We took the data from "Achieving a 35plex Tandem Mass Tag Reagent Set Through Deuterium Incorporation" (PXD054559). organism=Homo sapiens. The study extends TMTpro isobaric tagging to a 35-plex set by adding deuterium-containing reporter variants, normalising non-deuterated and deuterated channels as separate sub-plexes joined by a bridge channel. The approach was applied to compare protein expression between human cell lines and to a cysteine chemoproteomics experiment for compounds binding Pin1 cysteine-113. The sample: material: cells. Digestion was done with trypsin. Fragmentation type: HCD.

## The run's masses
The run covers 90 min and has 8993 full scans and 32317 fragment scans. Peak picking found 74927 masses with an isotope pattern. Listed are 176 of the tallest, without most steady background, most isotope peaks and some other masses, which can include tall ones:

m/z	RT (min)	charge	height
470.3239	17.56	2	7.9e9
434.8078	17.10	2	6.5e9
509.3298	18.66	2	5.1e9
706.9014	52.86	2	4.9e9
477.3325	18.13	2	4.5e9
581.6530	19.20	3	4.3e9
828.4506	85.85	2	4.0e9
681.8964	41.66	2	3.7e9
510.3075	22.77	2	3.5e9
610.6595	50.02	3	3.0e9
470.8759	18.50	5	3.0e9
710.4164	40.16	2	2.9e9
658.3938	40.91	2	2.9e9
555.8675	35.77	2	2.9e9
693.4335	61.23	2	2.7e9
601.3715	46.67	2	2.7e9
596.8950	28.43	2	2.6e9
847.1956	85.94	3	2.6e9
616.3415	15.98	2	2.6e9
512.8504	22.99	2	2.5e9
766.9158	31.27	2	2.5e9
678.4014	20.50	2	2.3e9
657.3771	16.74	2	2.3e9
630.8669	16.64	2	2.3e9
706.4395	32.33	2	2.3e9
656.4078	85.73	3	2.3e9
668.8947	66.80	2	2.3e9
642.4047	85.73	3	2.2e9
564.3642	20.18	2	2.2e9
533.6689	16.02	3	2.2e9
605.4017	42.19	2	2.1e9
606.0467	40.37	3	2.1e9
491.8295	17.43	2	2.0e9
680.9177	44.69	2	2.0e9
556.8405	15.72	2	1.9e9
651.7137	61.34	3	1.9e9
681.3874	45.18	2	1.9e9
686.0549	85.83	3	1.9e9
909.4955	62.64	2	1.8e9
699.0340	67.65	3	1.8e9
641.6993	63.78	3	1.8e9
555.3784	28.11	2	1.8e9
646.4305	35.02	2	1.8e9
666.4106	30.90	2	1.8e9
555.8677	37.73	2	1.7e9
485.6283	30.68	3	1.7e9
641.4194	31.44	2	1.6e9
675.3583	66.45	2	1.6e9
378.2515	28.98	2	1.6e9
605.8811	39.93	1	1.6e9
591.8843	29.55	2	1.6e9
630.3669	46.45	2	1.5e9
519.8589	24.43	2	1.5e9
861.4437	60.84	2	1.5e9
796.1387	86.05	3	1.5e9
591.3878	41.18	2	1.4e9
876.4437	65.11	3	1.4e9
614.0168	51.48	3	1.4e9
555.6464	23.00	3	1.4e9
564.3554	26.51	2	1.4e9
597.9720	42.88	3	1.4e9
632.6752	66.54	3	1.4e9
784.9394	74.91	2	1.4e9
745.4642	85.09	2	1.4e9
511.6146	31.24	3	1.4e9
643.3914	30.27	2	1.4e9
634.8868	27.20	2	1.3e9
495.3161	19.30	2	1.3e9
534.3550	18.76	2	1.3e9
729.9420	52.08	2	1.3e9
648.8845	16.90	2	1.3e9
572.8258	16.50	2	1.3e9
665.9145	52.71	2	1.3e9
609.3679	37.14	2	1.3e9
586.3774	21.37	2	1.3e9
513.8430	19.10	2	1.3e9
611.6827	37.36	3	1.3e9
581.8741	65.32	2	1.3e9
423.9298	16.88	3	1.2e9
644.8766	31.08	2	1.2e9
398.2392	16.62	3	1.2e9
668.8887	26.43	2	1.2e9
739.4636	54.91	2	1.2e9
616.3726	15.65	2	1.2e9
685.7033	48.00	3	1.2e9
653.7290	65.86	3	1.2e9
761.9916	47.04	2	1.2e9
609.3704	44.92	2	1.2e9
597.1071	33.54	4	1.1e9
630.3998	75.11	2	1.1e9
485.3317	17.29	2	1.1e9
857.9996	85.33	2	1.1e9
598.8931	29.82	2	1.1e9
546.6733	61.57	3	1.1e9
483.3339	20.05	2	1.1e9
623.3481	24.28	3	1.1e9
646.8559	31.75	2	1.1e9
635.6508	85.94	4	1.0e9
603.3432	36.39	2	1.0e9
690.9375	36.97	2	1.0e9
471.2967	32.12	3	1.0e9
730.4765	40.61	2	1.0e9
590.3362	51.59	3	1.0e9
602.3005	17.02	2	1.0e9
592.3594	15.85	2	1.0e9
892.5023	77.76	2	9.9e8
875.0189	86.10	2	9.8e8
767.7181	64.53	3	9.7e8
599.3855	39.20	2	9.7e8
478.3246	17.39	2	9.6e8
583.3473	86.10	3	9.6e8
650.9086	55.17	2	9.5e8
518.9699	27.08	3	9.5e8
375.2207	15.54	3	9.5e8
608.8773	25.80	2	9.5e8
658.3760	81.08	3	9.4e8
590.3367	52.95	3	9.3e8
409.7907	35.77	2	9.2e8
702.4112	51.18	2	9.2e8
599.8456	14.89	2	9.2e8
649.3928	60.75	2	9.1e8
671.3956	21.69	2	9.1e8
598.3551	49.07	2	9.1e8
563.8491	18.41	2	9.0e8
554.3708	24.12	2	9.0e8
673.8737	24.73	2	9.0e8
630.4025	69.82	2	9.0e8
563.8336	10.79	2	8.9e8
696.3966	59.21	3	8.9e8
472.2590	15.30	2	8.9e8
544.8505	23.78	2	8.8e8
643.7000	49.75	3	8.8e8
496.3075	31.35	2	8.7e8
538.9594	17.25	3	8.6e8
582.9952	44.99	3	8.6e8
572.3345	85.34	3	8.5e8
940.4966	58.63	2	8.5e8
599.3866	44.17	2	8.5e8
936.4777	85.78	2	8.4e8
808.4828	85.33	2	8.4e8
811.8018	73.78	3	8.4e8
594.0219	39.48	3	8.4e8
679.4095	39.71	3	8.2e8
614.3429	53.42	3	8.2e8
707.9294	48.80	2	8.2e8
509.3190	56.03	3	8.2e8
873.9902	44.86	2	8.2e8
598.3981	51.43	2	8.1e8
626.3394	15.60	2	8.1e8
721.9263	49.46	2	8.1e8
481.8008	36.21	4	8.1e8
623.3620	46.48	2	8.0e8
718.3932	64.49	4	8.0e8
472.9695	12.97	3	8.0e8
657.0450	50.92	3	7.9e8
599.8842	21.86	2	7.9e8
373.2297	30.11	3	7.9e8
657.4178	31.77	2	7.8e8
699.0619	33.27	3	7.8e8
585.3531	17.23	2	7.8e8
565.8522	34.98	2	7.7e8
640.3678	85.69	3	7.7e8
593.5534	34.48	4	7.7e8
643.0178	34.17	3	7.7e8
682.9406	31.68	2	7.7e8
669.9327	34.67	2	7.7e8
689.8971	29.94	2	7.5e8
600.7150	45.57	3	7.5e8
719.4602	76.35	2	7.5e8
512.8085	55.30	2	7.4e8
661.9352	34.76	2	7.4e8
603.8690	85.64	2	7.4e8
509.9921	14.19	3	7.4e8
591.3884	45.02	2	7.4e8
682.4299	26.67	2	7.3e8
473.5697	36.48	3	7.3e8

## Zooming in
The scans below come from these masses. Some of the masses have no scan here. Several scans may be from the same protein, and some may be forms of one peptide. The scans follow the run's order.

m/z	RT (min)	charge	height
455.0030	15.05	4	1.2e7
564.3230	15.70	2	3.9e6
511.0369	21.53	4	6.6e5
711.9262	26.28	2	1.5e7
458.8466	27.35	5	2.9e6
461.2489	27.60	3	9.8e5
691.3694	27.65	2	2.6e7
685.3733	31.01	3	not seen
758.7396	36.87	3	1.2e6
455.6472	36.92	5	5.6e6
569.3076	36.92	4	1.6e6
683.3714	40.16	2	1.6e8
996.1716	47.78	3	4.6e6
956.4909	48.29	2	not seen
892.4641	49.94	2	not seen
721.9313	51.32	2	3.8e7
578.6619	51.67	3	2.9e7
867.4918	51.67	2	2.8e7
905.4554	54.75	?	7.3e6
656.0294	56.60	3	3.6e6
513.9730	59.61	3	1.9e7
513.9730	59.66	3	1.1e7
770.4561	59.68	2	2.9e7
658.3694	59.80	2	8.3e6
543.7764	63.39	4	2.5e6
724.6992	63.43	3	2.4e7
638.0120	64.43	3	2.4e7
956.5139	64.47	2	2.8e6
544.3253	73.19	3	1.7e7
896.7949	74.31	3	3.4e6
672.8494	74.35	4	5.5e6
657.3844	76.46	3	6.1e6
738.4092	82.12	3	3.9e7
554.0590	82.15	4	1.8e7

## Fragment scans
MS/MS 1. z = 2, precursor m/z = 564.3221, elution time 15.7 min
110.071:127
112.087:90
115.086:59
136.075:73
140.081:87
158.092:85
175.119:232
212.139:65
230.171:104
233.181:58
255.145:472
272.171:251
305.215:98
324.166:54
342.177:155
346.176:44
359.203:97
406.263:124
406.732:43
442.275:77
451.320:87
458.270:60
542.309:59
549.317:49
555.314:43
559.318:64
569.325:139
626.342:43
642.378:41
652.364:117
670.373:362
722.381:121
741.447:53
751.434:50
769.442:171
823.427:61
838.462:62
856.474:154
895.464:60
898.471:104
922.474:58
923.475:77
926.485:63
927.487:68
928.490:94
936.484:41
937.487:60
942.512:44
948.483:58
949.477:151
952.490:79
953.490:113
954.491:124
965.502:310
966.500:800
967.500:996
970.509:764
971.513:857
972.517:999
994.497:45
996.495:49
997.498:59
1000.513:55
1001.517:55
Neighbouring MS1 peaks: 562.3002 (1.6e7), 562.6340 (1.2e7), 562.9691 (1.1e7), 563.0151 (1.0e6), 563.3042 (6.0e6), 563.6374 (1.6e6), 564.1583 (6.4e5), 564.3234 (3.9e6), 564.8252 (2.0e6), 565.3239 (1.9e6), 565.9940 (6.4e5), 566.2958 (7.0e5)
Candidate: [+304.2071]-TYTVSPR
ID confidence: confident, 99%
Protein: G protein-regulated inducer of neurite outgrowth 1 (GPRIN1, Q7Z2K8)
Peak labels: 175.119: y1; 272.171: y2; 359.203: y3; 458.270: y4; 559.318: y5; 722.381: y6; 406.263: b1; 569.325: b2; 670.373: b3; 769.442: b4; 856.474: b5; 158.092: y1-NH3; 255.145: y2-NH3; 342.177: y3-NH3; 652.364: b3-H2O; 751.434: b4-H2O; 838.462: b5-H2O; 642.378: a3; 741.447: a4; 555.314: parent-H2O++; 112.087: imm R-NH3; 136.075: imm Y; 305.215: tag ion

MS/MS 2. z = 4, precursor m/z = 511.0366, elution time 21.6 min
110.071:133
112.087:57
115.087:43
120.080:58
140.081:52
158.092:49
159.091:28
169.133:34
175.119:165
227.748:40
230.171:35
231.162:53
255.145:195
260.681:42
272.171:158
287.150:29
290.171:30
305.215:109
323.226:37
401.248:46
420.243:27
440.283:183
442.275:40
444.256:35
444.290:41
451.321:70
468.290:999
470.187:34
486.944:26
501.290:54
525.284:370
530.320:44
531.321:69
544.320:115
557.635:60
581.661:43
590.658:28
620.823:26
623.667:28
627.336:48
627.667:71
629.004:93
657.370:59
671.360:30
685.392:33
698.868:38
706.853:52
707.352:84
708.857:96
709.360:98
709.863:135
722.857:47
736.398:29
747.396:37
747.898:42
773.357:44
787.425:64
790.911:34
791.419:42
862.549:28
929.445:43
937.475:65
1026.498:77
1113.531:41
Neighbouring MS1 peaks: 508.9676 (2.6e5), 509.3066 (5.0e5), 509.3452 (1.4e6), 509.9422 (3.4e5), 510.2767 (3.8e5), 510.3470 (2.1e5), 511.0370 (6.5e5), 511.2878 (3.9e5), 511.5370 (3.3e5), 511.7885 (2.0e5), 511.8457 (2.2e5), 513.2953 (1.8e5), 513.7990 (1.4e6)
Candidate: [+304.2071]-RSPGVFRPEQDPVPR
ID confidence: confident, 99%
Protein: Nonsense-mediated mRNA decay factor SMG7 (SMG7, Q92540)
Peak labels: 175.119: y1; 272.171: y2; 468.290: y4; 937.475: y8; 620.823: y10++; 698.868: y12++; 747.396: y13++; 790.911: y14++; 231.162: b1++; 401.248: b5++; 444.256: b9+++; 486.944: b10+++; 787.425: b11++; 525.284: b11+++; 557.635: b12+++; 590.658: b13+++; 158.092: y1-NH3; 255.145: y2-NH3; 531.321: b2-NH3; 685.392: b4-NH3; 544.320: b7-NH3++; 657.370: b9-NH3++; 470.187: int. PEQD; 112.087: imm R-NH3; 120.080: imm F; 305.215: tag ion; 747.898: y13++ isotope; 791.419: y14++ isotope

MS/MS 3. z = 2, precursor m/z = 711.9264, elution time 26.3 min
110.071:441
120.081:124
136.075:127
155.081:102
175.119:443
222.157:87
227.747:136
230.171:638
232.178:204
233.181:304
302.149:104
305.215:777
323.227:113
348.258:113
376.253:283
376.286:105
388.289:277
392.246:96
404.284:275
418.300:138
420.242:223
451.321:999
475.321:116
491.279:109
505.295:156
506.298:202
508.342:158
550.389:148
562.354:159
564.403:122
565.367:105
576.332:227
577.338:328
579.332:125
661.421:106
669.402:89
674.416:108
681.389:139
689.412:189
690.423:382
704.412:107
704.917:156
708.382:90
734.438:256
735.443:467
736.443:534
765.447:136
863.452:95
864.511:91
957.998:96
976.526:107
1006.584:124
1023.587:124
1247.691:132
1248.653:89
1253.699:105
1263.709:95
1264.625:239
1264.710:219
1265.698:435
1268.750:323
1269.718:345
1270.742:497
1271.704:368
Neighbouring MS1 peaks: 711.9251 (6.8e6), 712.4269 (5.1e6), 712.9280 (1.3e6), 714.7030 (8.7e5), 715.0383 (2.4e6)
Candidate: [+304.2071]-AEAIPEGK[+304.2071]
ID confidence: probable, 95%
Protein: G protein-regulated inducer of neurite outgrowth 1 (GPRIN1, Q7Z2K8)
Peak labels: 451.321: y1; 508.342: y2; 734.438: y4; 376.253: b1; 505.295: b2; 576.332: b3; 689.412: b4; 348.258: a1; 661.421: a4; 305.215: tag ion

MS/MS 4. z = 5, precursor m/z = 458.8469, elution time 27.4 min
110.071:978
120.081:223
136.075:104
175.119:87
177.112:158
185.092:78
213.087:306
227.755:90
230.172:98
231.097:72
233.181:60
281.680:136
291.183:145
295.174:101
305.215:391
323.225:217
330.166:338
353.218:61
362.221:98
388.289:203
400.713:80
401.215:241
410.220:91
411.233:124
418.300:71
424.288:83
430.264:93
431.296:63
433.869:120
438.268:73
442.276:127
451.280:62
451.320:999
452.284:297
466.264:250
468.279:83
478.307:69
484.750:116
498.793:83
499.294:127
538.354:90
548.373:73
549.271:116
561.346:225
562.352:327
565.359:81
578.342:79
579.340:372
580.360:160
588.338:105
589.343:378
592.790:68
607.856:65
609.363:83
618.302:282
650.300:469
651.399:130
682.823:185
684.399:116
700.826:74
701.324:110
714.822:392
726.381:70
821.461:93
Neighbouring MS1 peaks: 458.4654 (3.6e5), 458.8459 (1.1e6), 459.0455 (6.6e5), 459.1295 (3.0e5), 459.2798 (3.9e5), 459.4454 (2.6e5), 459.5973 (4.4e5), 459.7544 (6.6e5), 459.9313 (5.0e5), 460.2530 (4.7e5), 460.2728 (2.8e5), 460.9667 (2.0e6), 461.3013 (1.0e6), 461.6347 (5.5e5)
Candidate: [+304.2071]-HIEHM[+15.9949]ESDELGLQK[+304.2071]
ID confidence: confident, 99%
Protein: E3 ubiquitin-protein ligase BRE1B (RNF40, O75150)
Peak labels: 451.320: y1; 442.276: b1; 684.399: b3; 821.461: b4; 411.233: b4++; 484.750: b5++; 549.271: b6++; 592.790: b7++; 650.300: b8++; 433.869: b8+++; 714.822: b9++; 562.352: y2-NH3; 281.680: y2-NH3++; 588.338: y8-H2O++; 110.071: imm H; 305.215: tag ion

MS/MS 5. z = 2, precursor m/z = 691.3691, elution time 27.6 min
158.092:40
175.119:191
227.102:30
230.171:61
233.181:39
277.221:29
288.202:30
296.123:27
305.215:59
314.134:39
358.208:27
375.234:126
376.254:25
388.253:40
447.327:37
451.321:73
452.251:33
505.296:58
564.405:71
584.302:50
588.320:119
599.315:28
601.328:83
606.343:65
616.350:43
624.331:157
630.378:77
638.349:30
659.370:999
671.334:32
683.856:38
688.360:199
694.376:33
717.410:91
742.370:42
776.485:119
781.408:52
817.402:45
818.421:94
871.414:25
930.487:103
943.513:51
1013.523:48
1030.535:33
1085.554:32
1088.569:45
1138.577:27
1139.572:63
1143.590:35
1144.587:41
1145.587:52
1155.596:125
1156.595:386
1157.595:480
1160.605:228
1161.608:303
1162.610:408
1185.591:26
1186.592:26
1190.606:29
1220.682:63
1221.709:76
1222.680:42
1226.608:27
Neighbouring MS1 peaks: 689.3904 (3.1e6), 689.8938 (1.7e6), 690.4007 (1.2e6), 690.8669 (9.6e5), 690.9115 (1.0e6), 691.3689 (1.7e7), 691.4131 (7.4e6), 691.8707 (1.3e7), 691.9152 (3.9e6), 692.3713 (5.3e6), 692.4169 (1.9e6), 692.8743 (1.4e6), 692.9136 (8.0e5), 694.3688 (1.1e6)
Candidate: [+304.2071]-M[+15.9949]LESPESLR
ID confidence: confident, 99%
Protein: Polyadenylate-binding protein 4 (PABPC4, Q13310) (or a close relative)
Peak labels: 175.119: y1; 288.202: y2; 375.234: y3; 601.328: y5; 688.360: y6; 817.402: y7; 930.487: y8; 452.251: b1; 694.376: b3; 781.408: b4; 158.092: y1-NH3; 358.208: y3-NH3; 584.302: y5-NH3; 671.334: y6-NH3; 630.378: b3-CH4SO; 717.410: b4-CH4SO; 1030.535: b7-CH4SO; 659.370: parent-CH4SO++; 305.215: tag ion

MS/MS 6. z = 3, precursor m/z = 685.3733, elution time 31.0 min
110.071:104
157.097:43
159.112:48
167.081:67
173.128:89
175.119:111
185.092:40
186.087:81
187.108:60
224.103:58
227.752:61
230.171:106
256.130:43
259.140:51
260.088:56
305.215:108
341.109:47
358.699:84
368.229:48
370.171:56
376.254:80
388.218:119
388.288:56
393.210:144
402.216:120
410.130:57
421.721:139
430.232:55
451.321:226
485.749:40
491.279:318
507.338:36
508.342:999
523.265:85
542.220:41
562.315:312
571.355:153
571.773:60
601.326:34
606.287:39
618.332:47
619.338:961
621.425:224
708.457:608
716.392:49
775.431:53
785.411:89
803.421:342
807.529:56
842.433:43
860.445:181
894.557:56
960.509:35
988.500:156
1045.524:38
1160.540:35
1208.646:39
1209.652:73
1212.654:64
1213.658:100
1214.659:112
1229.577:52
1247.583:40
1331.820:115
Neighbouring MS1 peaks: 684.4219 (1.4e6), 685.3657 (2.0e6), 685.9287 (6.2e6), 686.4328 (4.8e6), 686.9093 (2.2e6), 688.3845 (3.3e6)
Candidate: [+304.2071]-ADAGPSGQGDSVSIGK[+304.2071]
ID confidence: confident, 99%
Protein: G protein-regulated inducer of neurite outgrowth 1 (GPRIN1, Q7Z2K8)
Peak labels: 451.321: y1; 508.342: y2; 621.425: y3; 708.457: y4; 807.529: y5; 894.557: y6; 376.254: b1; 491.279: b2; 562.315: b3; 619.338: b4; 716.392: b5; 803.421: b6; 860.445: b7; 988.500: b8; 1045.524: b9; 1247.583: b11; 601.326: b4-H2O; 785.411: b6-H2O; 842.433: b7-H2O; 1229.577: b11-H2O; 775.431: a6; 960.509: a8; 157.097: int. PS-CO; 159.112: int. SV-CO; 167.081: int. PS-H2O; 185.092: int. PS; 186.087: int. GQ; 187.108: int. SV; 260.088: int. GDS; 370.171: int. PSGQ; 542.220: int. PSGQGD; 305.215: tag ion

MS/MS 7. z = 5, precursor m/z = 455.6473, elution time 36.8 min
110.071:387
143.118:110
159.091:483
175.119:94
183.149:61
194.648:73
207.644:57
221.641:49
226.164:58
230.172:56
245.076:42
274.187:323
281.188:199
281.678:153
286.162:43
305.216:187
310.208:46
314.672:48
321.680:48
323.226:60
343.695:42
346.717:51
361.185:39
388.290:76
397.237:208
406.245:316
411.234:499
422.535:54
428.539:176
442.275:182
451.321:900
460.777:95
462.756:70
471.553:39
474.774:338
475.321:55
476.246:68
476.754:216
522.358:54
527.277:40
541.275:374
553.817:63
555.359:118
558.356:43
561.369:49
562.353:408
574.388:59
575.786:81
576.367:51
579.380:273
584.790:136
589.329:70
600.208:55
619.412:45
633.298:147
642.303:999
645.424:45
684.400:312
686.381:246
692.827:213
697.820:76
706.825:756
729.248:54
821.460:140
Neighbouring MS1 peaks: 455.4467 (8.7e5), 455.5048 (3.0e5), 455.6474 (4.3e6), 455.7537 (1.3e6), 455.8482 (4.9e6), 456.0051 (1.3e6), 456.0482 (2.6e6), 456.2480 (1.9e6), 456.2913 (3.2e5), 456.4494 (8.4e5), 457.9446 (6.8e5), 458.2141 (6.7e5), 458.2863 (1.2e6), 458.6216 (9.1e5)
Compared with scan 4, this peptide measures about 16.00 Da lighter. Shared peaks include that scan's b1, b3, b4, b4++ and y1. Shifted by that mass, divided by the ion's charge: scan 4's b5++ to 476.754, b6++ to 541.275, b7++ to 584.790, b8++ to 642.303, b8+++ to 428.539.
Candidate: [+304.2071]-HIEHMESDELGLQK[+304.2071]
ID confidence: confident, 99%
Protein: E3 ubiquitin-protein ligase BRE1B (RNF40, O75150)
Peak labels: 451.321: y1; 226.164: y1++; 579.380: y2; 553.817: y7++; 442.275: b1; 221.641: b1++; 555.359: b2; 684.400: b3; 821.460: b4; 411.234: b4++; 476.754: b5++; 541.275: b6++; 361.185: b6+++; 584.790: b7++; 642.303: b8++; 428.539: b8+++; 706.825: b9++; 471.553: b9+++; 561.369: y2-H2O; 562.353: y2-NH3; 281.678: y2-NH3++; 575.786: b7-H2O++; 633.298: b8-H2O++; 697.820: b9-H2O++; 245.076: int. DE; 110.071: imm H; 305.216: tag ion

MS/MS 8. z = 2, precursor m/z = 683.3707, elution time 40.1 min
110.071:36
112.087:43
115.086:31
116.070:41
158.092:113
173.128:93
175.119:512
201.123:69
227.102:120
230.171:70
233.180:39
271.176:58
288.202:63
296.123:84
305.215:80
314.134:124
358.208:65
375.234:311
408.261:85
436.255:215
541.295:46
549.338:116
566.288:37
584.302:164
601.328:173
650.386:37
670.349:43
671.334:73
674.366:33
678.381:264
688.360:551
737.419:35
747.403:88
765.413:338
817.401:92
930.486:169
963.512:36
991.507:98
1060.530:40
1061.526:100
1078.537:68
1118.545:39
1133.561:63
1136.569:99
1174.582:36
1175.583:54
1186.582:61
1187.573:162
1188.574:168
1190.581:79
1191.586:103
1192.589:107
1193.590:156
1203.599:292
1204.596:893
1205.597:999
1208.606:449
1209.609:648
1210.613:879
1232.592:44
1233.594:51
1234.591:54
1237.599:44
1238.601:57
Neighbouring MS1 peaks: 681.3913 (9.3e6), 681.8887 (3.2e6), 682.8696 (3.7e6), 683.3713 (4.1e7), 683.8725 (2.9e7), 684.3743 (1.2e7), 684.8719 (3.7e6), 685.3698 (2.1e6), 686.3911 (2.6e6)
Against scan 5, this peptide measures about 16.00 Da lighter. Recurring here: that scan's y1, y2, y3, y5, y6, y7 and y8. Moved by the same mass: scan 5's b1 to 436.255, b3 to 678.381, b4 to 765.413.
Candidate: [+304.2071]-MLESPESLR
ID confidence: confident, 99%
Protein: Polyadenylate-binding protein 4 (PABPC4, Q13310) (or a close relative)
Peak labels: 175.119: y1; 288.202: y2; 375.234: y3; 601.328: y5; 688.360: y6; 817.401: y7; 930.486: y8; 436.255: b1; 549.338: b2; 678.381: b3; 765.413: b4; 991.507: b6; 1078.537: b7; 158.092: y1-NH3; 271.176: y2-NH3; 358.208: y3-NH3; 584.302: y5-NH3; 670.349: y6-H2O; 671.334: y6-NH3; 747.403: b4-H2O; 1060.530: b7-H2O; 408.261: a1; 650.386: a3; 737.419: a4; 963.512: a6; 674.366: parent-H2O++; 296.123: int. ESP-H2O; 314.134: int. ESP; 112.087: imm R-NH3; 305.215: tag ion

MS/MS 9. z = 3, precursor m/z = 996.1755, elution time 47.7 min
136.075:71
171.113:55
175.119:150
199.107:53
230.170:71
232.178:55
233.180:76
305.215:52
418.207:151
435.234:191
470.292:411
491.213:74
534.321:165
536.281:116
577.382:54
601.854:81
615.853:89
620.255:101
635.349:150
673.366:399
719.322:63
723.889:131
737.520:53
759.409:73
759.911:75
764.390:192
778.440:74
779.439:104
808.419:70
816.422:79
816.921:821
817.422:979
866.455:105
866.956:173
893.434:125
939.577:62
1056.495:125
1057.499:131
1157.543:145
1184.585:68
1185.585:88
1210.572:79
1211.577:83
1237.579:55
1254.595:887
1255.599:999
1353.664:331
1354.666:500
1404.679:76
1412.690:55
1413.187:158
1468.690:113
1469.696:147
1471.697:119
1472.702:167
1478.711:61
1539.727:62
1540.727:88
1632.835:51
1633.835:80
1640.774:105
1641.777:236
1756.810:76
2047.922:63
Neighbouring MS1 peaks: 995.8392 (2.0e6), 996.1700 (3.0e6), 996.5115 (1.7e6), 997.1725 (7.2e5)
Candidate: [+304.2071]-K[+304.2071]SDQYDTADVPTYEEVTPYR via the M+1 peak
ID confidence: confident, 99%
Protein: MAGUK p55 subfamily member 7 (MPP7, Q5T2T1)
Peak labels: 175.119: y1; 435.234: y3; 536.281: y4; 635.349: y5; 764.390: y6; 893.434: y7; 1056.495: y8; 1157.543: y9; 1254.595: y10; 1353.664: y11; 1468.690: y12; 1539.727: y13; 1640.774: y14; 737.520: b1; 939.577: b3; 470.292: b3++; 534.321: b4++; 615.853: b5++; 673.366: b6++; 723.889: b7++; 759.409: b8++; 1632.835: b9; 816.921: b9++; 866.455: b10++; 418.207: y3-NH3; 1237.579: y10-NH3; 171.113: int. PT-CO; 199.107: int. PT; 491.213: int. PTYE; 620.255: int. PTYEE; 719.322: int. PTYEEV; 136.075: imm Y; 305.215: tag ion; 759.911: b8++ isotope; 817.422: b9++ isotope; 866.956: b10++ isotope; 1057.499: y8 isotope; 1255.599: y10 isotope; 1354.666: y11 isotope; 1469.696: y12 isotope; 1540.727: y13 isotope; 1633.835: b9 isotope; 1641.777: y14 isotope

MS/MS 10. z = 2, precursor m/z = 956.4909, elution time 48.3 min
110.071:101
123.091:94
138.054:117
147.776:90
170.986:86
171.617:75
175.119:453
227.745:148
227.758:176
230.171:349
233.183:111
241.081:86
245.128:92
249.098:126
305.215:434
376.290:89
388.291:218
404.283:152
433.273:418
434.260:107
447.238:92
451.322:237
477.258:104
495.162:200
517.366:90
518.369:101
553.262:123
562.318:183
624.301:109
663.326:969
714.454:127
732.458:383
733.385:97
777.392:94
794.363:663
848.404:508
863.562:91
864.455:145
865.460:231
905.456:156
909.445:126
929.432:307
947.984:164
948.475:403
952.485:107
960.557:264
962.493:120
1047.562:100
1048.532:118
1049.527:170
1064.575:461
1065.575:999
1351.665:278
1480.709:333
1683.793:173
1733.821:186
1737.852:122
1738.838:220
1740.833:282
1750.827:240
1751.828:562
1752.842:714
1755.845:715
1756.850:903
Candidate: [+304.2071]-QENGDLSPFSGTSLR
ID confidence: probable, 90%
Protein: a variant or close relative of 1-phosphatidylinositol 4,5-bisphosphate phosphodiesterase gamma-1 (PLCG1, P19174)
Peak labels: 175.119: y1; 864.455: y8; 1064.575: y10; 433.273: b1; 562.318: b2; 733.385: b4; 848.404: b5; 1048.532: b7; 1737.852: b14; 1047.562: y10-NH3; 947.984: parent-NH3++; 305.215: tag ion

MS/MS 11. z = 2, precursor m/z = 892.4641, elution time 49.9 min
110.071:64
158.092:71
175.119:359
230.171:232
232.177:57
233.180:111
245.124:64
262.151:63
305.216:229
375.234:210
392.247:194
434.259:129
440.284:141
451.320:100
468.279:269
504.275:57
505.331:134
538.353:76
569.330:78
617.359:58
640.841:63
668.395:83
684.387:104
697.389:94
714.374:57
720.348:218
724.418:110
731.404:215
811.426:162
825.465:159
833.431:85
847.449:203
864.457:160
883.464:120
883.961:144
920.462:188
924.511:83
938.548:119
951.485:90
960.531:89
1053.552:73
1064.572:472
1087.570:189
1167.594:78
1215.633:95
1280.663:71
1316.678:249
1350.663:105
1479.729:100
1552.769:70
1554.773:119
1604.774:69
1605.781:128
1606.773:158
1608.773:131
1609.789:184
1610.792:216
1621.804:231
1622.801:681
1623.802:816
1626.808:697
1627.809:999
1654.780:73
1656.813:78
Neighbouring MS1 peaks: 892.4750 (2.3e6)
Relative to scan 10, this peptide measures about 128.05 Da lighter. The peaks in common include that scan's y1, y8 and y10. Shifted by that mass: that scan's b2 to 434.259 (b1 here), b5 to 720.348 (b4 here), b7 to 920.462 (b6 here), b14 to 1609.789 (b13 here).
Candidate: [+304.2071]-ENGDLSPFSGTSLR
ID confidence: probable, 90%
Protein: 1-phosphatidylinositol 4,5-bisphosphate phosphodiesterase gamma-1 (PLCG1, P19174)
Peak labels: 175.119: y1; 375.234: y3; 864.457: y8; 951.485: y9; 1064.572: y10; 1350.663: y13; 434.259: b1; 720.348: b4; 833.431: b5; 920.462: b6; 1609.789: b13; 158.092: y1-NH3; 305.216: tag ion; 1610.792: b13 isotope
Looks chimeric with: [+304.2071]-YTQGGLENLELSR [z=2] - 262.151: y2; 504.275: y4; 617.359: y5; 731.404: y6; 811.426: b5; 924.511: b6; 1053.552: b7; 1087.570: y10; 1167.594: b8; 1215.633: y11; 1316.678: y12

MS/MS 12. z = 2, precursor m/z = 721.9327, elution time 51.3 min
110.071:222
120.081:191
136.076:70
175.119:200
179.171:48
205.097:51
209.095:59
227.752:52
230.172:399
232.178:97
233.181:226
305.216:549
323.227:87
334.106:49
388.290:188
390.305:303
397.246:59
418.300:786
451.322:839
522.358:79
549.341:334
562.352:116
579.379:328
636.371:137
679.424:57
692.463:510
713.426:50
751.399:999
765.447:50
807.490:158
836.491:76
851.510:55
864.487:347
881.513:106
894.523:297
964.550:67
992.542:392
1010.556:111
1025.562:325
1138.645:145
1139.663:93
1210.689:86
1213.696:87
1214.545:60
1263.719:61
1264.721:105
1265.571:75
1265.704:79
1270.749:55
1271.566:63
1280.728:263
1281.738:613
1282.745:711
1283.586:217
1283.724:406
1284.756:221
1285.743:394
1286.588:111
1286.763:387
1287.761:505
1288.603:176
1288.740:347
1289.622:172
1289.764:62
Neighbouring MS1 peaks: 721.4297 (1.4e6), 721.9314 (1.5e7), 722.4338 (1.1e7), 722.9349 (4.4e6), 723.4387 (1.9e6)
Candidate: [+304.2071]-LMSDLQK[+304.2071]
ID confidence: confident, 99%
Protein: Pumilio homolog 3 (PUM3, Q15397)
Peak labels: 451.322: y1; 579.379: y2; 692.463: y3; 807.490: y4; 894.523: y5; 1025.562: y6; 418.300: b1; 549.341: b2; 636.371: b3; 751.399: b4; 864.487: b5; 992.542: b6; 562.352: y2-NH3; 390.305: a1; 836.491: a5; 964.550: a6; 334.106: int. MSD; 305.216: tag ion

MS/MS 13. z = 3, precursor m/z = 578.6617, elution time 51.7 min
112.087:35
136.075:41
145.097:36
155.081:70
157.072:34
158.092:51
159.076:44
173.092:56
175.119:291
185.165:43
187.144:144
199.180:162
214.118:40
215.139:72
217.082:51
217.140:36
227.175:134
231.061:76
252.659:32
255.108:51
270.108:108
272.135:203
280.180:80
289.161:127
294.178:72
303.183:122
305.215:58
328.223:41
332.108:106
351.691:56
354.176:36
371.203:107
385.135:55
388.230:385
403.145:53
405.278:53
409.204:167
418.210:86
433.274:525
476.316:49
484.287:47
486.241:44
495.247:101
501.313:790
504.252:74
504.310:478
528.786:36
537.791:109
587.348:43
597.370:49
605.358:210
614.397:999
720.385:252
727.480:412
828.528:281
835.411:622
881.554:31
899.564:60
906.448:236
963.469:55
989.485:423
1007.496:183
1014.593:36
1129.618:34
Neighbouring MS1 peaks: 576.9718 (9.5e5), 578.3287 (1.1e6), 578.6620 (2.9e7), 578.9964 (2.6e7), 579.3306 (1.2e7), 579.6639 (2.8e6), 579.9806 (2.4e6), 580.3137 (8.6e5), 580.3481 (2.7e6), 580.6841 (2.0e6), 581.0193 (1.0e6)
Candidate: [+304.2071]-QATDDATLLIVNR
ID confidence: confident, 99%
Protein: E3 ubiquitin-protein ligase BRE1B (RNF40, O75150)
Peak labels: 175.119: y1; 289.161: y2; 388.230: y3; 501.313: y4; 614.397: y5; 727.480: y6; 828.528: y7; 899.564: y8; 1014.593: y9; 1129.618: y10; 433.274: b1; 504.310: b2; 605.358: b3; 720.385: b4; 835.411: b5; 906.448: b6; 1007.496: b7; 158.092: y1-NH3; 272.135: y2-NH3; 371.203: y3-NH3; 484.287: y4-NH3; 597.370: y5-NH3; 881.554: y8-H2O; 587.348: b3-H2O; 989.485: b7-H2O; 405.278: a1; 476.316: a2; 145.097: int. AT-CO; 155.081: int. AT-H2O; 173.092: int. AT; 187.144: int. TL-CO; 199.180: int. LL-CO; 214.118: int. VN; 215.139: int. TL; 217.082: int. TD; 227.175: int. LL; 231.061: int. DD; 328.223: int. TLL; 332.108: int. TDD; 403.145: int. ATDD; 112.087: imm R-NH3; 305.215: tag ion

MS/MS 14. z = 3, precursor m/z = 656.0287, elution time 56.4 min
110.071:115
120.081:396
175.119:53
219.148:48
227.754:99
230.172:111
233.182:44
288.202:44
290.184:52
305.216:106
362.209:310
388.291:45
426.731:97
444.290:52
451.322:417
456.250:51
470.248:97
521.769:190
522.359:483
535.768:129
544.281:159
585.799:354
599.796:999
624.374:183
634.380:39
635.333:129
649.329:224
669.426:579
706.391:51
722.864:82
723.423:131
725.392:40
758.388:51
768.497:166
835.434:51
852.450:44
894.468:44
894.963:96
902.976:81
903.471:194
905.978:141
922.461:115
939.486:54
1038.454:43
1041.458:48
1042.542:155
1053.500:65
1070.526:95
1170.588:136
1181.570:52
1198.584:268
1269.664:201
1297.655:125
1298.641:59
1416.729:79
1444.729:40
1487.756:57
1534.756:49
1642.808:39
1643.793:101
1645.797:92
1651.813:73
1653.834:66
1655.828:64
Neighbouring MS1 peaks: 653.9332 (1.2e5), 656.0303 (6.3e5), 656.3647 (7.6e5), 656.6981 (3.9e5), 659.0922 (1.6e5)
Candidate: [+304.2071]-RFDESMQVFAK[+304.2071]
ID confidence: confident, 99%
Protein: Vam6/Vps39-like protein (VPS39, Q96JC1)
Peak labels: 451.322: y1; 522.359: y2; 669.426: y3; 768.497: y4; 362.209: b3++; 852.450: b4; 426.731: b4++; 939.486: b5; 470.248: b5++; 1070.526: b6; 535.768: b6++; 1198.584: b7; 599.796: b7++; 1297.655: b8; 649.329: b8++; 1444.729: b9; 722.864: b9++; 758.388: b10++; 1487.756: y10-H2O; 706.391: b3-NH3; 835.434: b4-NH3; 922.461: b5-NH3; 1053.500: b6-NH3; 1181.570: b7-NH3; 1170.588: a7; 1269.664: a8; 1416.729: a9; 120.081: imm F; 305.216: tag ion

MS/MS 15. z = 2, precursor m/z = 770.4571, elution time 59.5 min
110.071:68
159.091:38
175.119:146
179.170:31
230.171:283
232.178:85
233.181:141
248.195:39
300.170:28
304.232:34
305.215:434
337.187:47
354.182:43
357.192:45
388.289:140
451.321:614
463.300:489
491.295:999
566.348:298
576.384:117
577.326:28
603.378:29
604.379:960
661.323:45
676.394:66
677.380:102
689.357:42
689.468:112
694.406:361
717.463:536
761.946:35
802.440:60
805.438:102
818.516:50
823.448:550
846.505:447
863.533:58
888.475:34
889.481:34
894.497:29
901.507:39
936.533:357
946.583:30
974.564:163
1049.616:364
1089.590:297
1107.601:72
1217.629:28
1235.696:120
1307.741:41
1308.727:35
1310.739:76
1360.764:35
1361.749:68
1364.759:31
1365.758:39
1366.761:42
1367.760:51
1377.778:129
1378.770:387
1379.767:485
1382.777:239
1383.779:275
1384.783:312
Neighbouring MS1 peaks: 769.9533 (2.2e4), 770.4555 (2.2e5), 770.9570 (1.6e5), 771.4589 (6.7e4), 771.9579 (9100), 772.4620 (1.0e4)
Candidate: [+304.2071]-WLIEQDK[+304.2071]
ID confidence: confident, 99%
Protein: Pumilio homolog 3 (PUM3, Q15397)
Peak labels: 451.321: y1; 566.348: y2; 694.406: y3; 823.448: y4; 936.533: y5; 1049.616: y6; 491.295: b1; 604.379: b2; 717.463: b3; 846.505: b4; 974.564: b5; 1089.590: b6; 676.394: y3-H2O; 677.380: y3-NH3; 805.438: y4-H2O; 463.300: a1; 576.384: a2; 689.468: a3; 818.516: a4; 761.946: parent-NH3++; 159.091: imm W; 305.215: tag ion

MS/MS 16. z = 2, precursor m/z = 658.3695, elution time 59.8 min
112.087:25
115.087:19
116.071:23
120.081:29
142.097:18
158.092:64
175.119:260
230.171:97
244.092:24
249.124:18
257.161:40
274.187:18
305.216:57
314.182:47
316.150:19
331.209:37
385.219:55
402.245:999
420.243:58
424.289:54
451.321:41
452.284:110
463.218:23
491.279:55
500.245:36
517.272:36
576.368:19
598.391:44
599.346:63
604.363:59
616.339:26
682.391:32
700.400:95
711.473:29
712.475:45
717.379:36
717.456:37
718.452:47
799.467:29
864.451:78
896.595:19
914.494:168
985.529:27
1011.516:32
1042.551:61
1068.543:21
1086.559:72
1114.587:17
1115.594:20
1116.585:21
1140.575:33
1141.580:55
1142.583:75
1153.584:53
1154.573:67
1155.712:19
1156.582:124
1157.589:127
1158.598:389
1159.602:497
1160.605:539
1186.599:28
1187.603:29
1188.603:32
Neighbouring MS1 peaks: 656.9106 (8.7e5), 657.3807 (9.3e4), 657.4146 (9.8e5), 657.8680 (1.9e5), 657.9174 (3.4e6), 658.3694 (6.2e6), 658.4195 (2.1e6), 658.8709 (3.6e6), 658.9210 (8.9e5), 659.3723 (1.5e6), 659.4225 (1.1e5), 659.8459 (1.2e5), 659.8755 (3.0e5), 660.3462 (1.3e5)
Candidate: [+304.2071]-FFTVDAGVR
ID confidence: confident, 99%
Protein: Cochlin (COCH, O43405)
Peak labels: 175.119: y1; 274.187: y2; 331.209: y3; 402.245: y4; 517.272: y5; 616.339: y6; 864.451: y8; 452.284: b1; 599.346: b2; 700.400: b3; 799.467: b4; 914.494: b5; 985.529: b6; 1042.551: b7; 158.092: y1-NH3; 257.161: y2-NH3; 314.182: y3-NH3; 385.219: y4-NH3; 500.245: y5-NH3; 682.391: b3-H2O; 424.289: a1; 244.092: int. DAG; 249.124: int. FT; 316.150: int. TVD; 463.218: int. FTVD; 112.087: imm R-NH3; 120.081: imm F; 305.216: tag ion

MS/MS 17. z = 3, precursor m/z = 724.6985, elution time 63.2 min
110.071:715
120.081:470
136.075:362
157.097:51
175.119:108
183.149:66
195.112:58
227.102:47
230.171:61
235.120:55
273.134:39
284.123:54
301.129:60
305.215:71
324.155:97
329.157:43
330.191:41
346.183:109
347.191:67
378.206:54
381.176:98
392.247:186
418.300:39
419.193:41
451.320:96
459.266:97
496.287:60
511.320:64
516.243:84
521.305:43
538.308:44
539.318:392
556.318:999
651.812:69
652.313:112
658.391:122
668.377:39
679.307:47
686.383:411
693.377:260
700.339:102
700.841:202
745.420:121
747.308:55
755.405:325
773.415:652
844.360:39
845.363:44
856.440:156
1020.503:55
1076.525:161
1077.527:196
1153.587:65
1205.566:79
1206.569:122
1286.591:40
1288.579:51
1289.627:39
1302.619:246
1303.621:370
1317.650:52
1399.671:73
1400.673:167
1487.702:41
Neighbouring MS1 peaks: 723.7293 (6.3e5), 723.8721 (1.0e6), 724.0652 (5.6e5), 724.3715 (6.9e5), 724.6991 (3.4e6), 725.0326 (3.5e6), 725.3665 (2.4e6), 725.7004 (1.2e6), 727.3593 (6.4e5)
Candidate: [+304.2071]-SFFSPPEGYYHPLGGGR
ID confidence: confident, 99%
Protein: Protein argonaute-1 (AGO1, Q9UL18) (or a close relative)
Peak labels: 175.119: y1; 346.183: y4; 459.266: y5; 556.318: y6; 693.377: y7; 347.191: y7++; 856.440: y8; 1076.525: y10; 1205.566: y11; 1302.619: y12; 651.812: y12++; 1399.671: y13; 700.339: y13++; 392.247: b1; 539.318: b2; 686.383: b3; 773.415: b4; 1153.587: b8; 329.157: y4-NH3; 521.305: b2-H2O; 668.377: b3-H2O; 755.405: b4-H2O; 511.320: a2; 658.391: a3; 745.420: a4; 195.112: int. PP; 227.102: int. PE; 235.120: int. HP; 273.134: int. YH-CO; 284.123: int. PEG; 301.129: int. YH; 324.155: int. PPE; 381.176: int. PPEG; 747.308: int. PEGYYH; 110.071: imm H; 120.081: imm F; 136.075: imm Y; 305.215: tag ion; 1077.527: y10 isotope; 1303.621: y12 isotope

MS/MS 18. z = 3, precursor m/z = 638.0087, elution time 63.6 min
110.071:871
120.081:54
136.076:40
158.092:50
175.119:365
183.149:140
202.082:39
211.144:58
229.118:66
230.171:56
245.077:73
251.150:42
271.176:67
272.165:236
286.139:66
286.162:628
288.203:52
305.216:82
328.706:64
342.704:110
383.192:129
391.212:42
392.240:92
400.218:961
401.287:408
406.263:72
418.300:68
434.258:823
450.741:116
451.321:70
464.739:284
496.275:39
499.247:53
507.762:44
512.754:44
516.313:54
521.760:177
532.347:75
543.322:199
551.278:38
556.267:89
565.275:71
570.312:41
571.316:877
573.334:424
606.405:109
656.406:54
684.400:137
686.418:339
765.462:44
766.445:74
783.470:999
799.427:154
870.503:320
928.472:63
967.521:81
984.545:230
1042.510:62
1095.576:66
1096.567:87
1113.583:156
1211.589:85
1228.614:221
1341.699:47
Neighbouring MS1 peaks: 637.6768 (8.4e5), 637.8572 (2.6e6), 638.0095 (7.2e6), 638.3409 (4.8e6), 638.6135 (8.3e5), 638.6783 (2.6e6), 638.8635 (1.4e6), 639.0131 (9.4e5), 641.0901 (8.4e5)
Candidate: [+304.2071]-EHLDENSPLGDLLR
ID confidence: confident, 99%
Protein: 1-phosphatidylinositol 4,5-bisphosphate phosphodiesterase gamma-1 (PLCG1, P19174)
Peak labels: 175.119: y1; 288.203: y2; 401.287: y3; 516.313: y4; 573.334: y5; 686.418: y6; 783.470: y7; 392.240: y7++; 870.503: y8; 984.545: y9; 1113.583: y10; 1228.614: y11; 1341.699: y12; 434.258: b1; 571.316: b2; 286.162: b2++; 684.400: b3; 342.704: b3++; 799.427: b4; 400.218: b4++; 928.472: b5; 464.739: b5++; 1042.510: b6; 521.760: b6++; 565.275: b7++; 158.092: y1-NH3; 271.176: y2-NH3; 765.462: y7-H2O; 766.445: y7-NH3; 967.521: y9-NH3; 1095.576: y10-H2O; 1096.567: y10-NH3; 1211.589: y11-NH3; 391.212: b4-H2O++; 512.754: b6-H2O++; 556.267: b7-H2O++; 406.263: a1; 543.322: a2; 656.406: a3; 183.149: int. PL-CO; 202.082: int. NS; 211.144: int. PL; 229.118: int. LD; 245.077: int. DE; 251.150: int. HL; 286.139: int. LGD; 383.192: int. PLGD; 496.275: int. PLGDL; 110.071: imm H; 305.216: tag ion

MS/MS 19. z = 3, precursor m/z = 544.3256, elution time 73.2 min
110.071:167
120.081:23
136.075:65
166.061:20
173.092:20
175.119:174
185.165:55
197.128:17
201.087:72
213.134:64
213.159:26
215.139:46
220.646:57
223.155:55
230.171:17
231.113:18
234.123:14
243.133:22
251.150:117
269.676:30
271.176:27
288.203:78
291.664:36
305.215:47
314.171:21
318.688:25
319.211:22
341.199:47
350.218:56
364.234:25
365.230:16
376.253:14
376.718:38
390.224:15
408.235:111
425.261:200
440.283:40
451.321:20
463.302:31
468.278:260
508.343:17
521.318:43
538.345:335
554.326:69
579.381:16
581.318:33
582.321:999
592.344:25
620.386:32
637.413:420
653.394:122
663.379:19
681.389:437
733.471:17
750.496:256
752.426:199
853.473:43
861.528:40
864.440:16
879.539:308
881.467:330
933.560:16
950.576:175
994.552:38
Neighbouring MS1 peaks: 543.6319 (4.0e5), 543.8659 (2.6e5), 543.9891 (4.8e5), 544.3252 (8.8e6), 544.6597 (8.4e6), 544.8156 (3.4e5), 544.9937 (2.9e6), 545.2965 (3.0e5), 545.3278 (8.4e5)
Candidate: [+304.2071]-YNVAEIVIHIR
ID confidence: confident, 99%
Protein: Kinetochore protein Nuf2 (NUF2, Q9BZD4)
Peak labels: 175.119: y1; 288.203: y2; 425.261: y3; 213.134: y3++; 538.345: y4; 269.676: y4++; 637.413: y5; 319.211: y5++; 750.496: y6; 879.539: y7; 950.576: y8; 468.278: b1; 582.321: b2; 681.389: b3; 752.426: b4; 881.467: b5; 994.552: b6; 271.176: y2-NH3; 408.235: y3-NH3; 521.318: y4-NH3; 620.386: y5-NH3; 733.471: y6-NH3; 861.528: y7-H2O; 663.379: b3-H2O; 864.440: b5-NH3; 554.326: a2; 653.394: a3; 853.473: a5; 173.092: int. AE-CO; 185.165: int. IV-CO; 201.087: int. AE; 213.159: int. IV; 215.139: int. EI-CO; 223.155: int. IH-CO; 243.133: int. EI; 251.150: int. IH; 314.171: int. AEI; 350.218: int. VIH; 364.234: int. IHI; 463.302: int. IVIH; 110.071: imm H; 136.075: imm Y; 305.215: tag ion

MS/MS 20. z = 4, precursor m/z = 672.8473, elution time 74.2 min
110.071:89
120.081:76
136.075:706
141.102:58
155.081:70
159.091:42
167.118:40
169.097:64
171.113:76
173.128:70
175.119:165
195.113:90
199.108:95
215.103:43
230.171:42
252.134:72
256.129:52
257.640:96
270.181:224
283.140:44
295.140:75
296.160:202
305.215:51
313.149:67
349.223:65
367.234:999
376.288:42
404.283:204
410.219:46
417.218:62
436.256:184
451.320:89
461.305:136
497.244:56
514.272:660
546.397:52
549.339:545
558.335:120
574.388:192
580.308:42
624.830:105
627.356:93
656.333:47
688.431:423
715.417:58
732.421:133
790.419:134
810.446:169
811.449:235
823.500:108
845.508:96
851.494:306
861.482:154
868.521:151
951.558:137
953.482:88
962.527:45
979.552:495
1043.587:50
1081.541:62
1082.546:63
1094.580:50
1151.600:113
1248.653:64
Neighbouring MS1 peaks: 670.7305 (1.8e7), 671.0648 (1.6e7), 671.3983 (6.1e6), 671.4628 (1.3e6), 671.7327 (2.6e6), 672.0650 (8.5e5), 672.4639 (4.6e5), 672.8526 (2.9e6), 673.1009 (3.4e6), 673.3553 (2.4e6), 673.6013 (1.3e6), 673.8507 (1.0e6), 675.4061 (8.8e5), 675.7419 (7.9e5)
Candidate: [+304.2071]-MIPSQISYPASQGAYYIPGQGR
ID confidence: probable, 90%
Protein: Eukaryotic translation initiation factor 4 gamma 1 (EIF4G1, Q04637)
Peak labels: 175.119: y1; 417.218: y4; 514.272: y5; 257.640: y5++; 627.356: y6; 790.419: y7; 953.482: y8; 1081.541: y10; 436.256: b1; 549.339: b2; 861.482: b5; 497.244: y5-NH3; 715.417: b4-H2O; 1043.587: b7-H2O; 256.129: int. PAS; 283.140: int. PGQ; 295.140: int. PSQ-H2O; 313.149: int. PSQ; 136.075: imm Y; 305.215: tag ion; 1082.546: y10 isotope

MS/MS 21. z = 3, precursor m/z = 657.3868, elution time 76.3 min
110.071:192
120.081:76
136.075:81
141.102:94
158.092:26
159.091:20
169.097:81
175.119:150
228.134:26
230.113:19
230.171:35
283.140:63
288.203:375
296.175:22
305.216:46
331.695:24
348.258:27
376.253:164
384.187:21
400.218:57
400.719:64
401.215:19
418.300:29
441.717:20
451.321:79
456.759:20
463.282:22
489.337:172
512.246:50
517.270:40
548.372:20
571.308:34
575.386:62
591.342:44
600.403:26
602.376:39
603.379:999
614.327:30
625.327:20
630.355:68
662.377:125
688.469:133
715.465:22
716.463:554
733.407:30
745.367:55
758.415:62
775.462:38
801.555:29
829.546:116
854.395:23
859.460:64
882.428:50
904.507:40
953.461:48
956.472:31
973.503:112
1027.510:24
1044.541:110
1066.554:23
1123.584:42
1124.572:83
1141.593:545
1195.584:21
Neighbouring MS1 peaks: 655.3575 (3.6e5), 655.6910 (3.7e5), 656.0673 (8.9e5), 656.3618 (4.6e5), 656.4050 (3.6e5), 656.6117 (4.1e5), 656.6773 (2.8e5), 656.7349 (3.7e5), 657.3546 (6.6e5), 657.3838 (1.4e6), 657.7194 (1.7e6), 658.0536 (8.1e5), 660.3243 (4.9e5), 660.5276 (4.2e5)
Candidate: [+304.2071]-ALNLLPANTQINDIR
ID confidence: confident, 99%
Protein: Vam6/Vps39-like protein (VPS39, Q96JC1)
Peak labels: 175.119: y1; 288.203: y2; 517.270: y4; 630.355: y5; 758.415: y6; 859.460: y7; 973.503: y8; 1044.541: y9; 1141.593: y10; 571.308: y10++; 376.253: b1; 489.337: b2; 603.379: b3; 716.463: b4; 829.546: b5; 158.092: y1-NH3; 956.472: y8-NH3; 1027.510: y9-NH3; 1123.584: y10-H2O; 1124.572: y10-NH3; 348.258: a1; 575.386: a3; 688.469: a4; 801.555: a5; 141.102: int. PA-CO; 169.097: int. PA; 228.134: int. LN; 230.113: int. TQ; 283.140: int. PAN; 384.187: int. PANT; 512.246: int. PANTQ; 625.327: int. PANTQI; 305.216: tag ion

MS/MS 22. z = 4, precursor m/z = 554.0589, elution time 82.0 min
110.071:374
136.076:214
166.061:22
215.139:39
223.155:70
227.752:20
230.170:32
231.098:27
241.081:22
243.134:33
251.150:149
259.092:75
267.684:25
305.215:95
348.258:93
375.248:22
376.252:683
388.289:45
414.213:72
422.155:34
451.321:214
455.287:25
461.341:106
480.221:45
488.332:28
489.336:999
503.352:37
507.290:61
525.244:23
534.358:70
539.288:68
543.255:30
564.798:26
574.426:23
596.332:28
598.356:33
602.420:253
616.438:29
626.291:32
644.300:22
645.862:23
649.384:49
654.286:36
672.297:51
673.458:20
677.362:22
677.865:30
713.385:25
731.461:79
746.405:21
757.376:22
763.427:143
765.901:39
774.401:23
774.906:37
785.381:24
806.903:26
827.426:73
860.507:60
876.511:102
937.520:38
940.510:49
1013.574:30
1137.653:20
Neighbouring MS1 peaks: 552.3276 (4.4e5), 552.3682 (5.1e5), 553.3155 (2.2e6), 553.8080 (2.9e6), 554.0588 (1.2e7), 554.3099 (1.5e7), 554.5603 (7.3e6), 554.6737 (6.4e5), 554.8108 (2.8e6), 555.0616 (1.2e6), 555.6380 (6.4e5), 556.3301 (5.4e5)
Candidate: [+304.2071]-AIIEEYLHLNDM[+15.9949]K[+304.2071]
ID confidence: confident, 99%
Protein: Eukaryotic translation initiation factor 4 gamma 1 (EIF4G1, Q04637)
Peak labels: 451.321: y1; 598.356: y2; 713.385: y3; 827.426: y4; 414.213: y4++; 940.510: y5; 539.288: y6++; 677.362: y8++; 376.252: b1; 489.336: b2; 602.420: b3; 731.461: b4; 860.507: b5; 534.358: y2-CH4SO; 649.384: y3-CH4SO; 763.427: y4-CH4SO; 876.511: y5-CH4SO; 1013.574: y6-CH4SO; 507.290: y6-CH4SO++; 348.258: a1; 461.341: a2; 574.426: a3; 215.139: int. IE-CO; 223.155: int. LH-CO; 231.098: int. EE-CO; 241.081: int. EE-H2O; 243.134: int. IE; 251.150: int. LH; 259.092: int. EE; 422.155: int. EEY; 480.221: int. HLND; 543.255: int. EYLH; 110.071: imm H; 136.076: imm Y; 305.215: tag ion; 677.865: y8++ isotope

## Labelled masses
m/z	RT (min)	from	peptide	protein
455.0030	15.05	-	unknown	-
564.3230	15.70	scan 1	[+304.2071]-TYTVSPR	GPRIN1
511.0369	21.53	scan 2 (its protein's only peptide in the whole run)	[+304.2071]-RSPGVFRPEQDPVPR	SMG7 (rests on one peptide)
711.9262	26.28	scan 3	[+304.2071]-AEAIPEGK[+304.2071]	GPRIN1
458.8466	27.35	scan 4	[+304.2071]-HIEHM[+15.9949]ESDELGLQK[+304.2071]	RNF40
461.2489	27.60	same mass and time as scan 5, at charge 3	[+304.2071]-M[+15.9949]LESPESLR	PABPC4 (or a close relative)
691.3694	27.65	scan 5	[+304.2071]-M[+15.9949]LESPESLR	PABPC4 (or a close relative)
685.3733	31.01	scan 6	[+304.2071]-ADAGPSGQGDSVSIGK[+304.2071]	GPRIN1
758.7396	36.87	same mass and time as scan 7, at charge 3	[+304.2071]-HIEHMESDELGLQK[+304.2071]	RNF40
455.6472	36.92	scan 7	[+304.2071]-HIEHMESDELGLQK[+304.2071]	RNF40
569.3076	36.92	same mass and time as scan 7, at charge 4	[+304.2071]-HIEHMESDELGLQK[+304.2071]	RNF40
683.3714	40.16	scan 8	[+304.2071]-MLESPESLR	PABPC4 (or a close relative)
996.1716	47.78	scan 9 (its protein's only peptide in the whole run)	[+304.2071]-K[+304.2071]SDQYDTADVPTYEEVTPYR via the M+1 peak	MPP7 (rests on one peptide)
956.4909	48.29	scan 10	[+304.2071]-QENGDLSPFSGTSLR	a variant or close relative of PLCG1
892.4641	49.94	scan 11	[+304.2071]-ENGDLSPFSGTSLR	PLCG1
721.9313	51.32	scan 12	[+304.2071]-LMSDLQK[+304.2071]	PUM3
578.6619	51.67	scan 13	[+304.2071]-QATDDATLLIVNR	RNF40
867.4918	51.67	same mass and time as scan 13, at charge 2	[+304.2071]-QATDDATLLIVNR	RNF40
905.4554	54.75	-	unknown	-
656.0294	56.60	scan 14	[+304.2071]-RFDESMQVFAK[+304.2071]	VPS39
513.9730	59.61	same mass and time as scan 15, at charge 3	[+304.2071]-WLIEQDK[+304.2071]	PUM3
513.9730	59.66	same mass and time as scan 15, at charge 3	[+304.2071]-WLIEQDK[+304.2071]	PUM3
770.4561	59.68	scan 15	[+304.2071]-WLIEQDK[+304.2071]	PUM3
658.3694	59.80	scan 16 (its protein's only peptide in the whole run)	[+304.2071]-FFTVDAGVR	COCH (rests on one peptide)
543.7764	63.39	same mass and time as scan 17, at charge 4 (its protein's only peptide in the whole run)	[+304.2071]-SFFSPPEGYYHPLGGGR	AGO1 (or a close relative) (rests on one peptide)
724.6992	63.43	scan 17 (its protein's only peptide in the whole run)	[+304.2071]-SFFSPPEGYYHPLGGGR	AGO1 (or a close relative) (rests on one peptide)
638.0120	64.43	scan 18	[+304.2071]-EHLDENSPLGDLLR	PLCG1
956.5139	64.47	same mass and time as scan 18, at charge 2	[+304.2071]-EHLDENSPLGDLLR	PLCG1
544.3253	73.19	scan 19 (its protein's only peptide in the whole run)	[+304.2071]-YNVAEIVIHIR	NUF2 (rests on one peptide)
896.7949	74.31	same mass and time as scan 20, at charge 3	[+304.2071]-MIPSQISYPASQGAYYIPGQGR	EIF4G1
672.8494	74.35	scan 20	[+304.2071]-MIPSQISYPASQGAYYIPGQGR	EIF4G1
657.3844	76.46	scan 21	[+304.2071]-ALNLLPANTQINDIR	VPS39
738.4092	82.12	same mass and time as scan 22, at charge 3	[+304.2071]-AIIEEYLHLNDM[+15.9949]K[+304.2071]	EIF4G1
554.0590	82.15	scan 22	[+304.2071]-AIIEEYLHLNDM[+15.9949]K[+304.2071]	EIF4G1

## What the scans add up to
- Scans 1, 3 and 6: 3 peptides of G protein-regulated inducer of neurite outgrowth 1 (GPRIN1, Q7Z2K8). These scans cover residues 225-231, 559-574 and 598-605 of its 1008 residues.
- Scans 4, 7 and 13: 2 peptides of E3 ubiquitin-protein ligase BRE1B (RNF40, O75150). These scans cover residues 84-96 and 426-439 of its 1001 residues.
- Scans 10, 11 and 18: 3 peptides of 1-phosphatidylinositol 4,5-bisphosphate phosphodiesterase gamma-1 (PLCG1, P19174) or of its close relatives.
- Scans 12 and 15: 2 peptides of Pumilio homolog 3 (PUM3, Q15397). These scans cover residues 158-164 and 560-566 of its 648 residues.
- Scans 14 and 21: 2 peptides of Vam6/Vps39-like protein (VPS39, Q96JC1). These scans cover residues 361-371 and 787-801 of its 886 residues.
- Scans 20 and 22: 2 peptides of Eukaryotic translation initiation factor 4 gamma 1 (EIF4G1, Q04637). These scans cover residues 89-110 and 1248-1260 of its 1599 residues.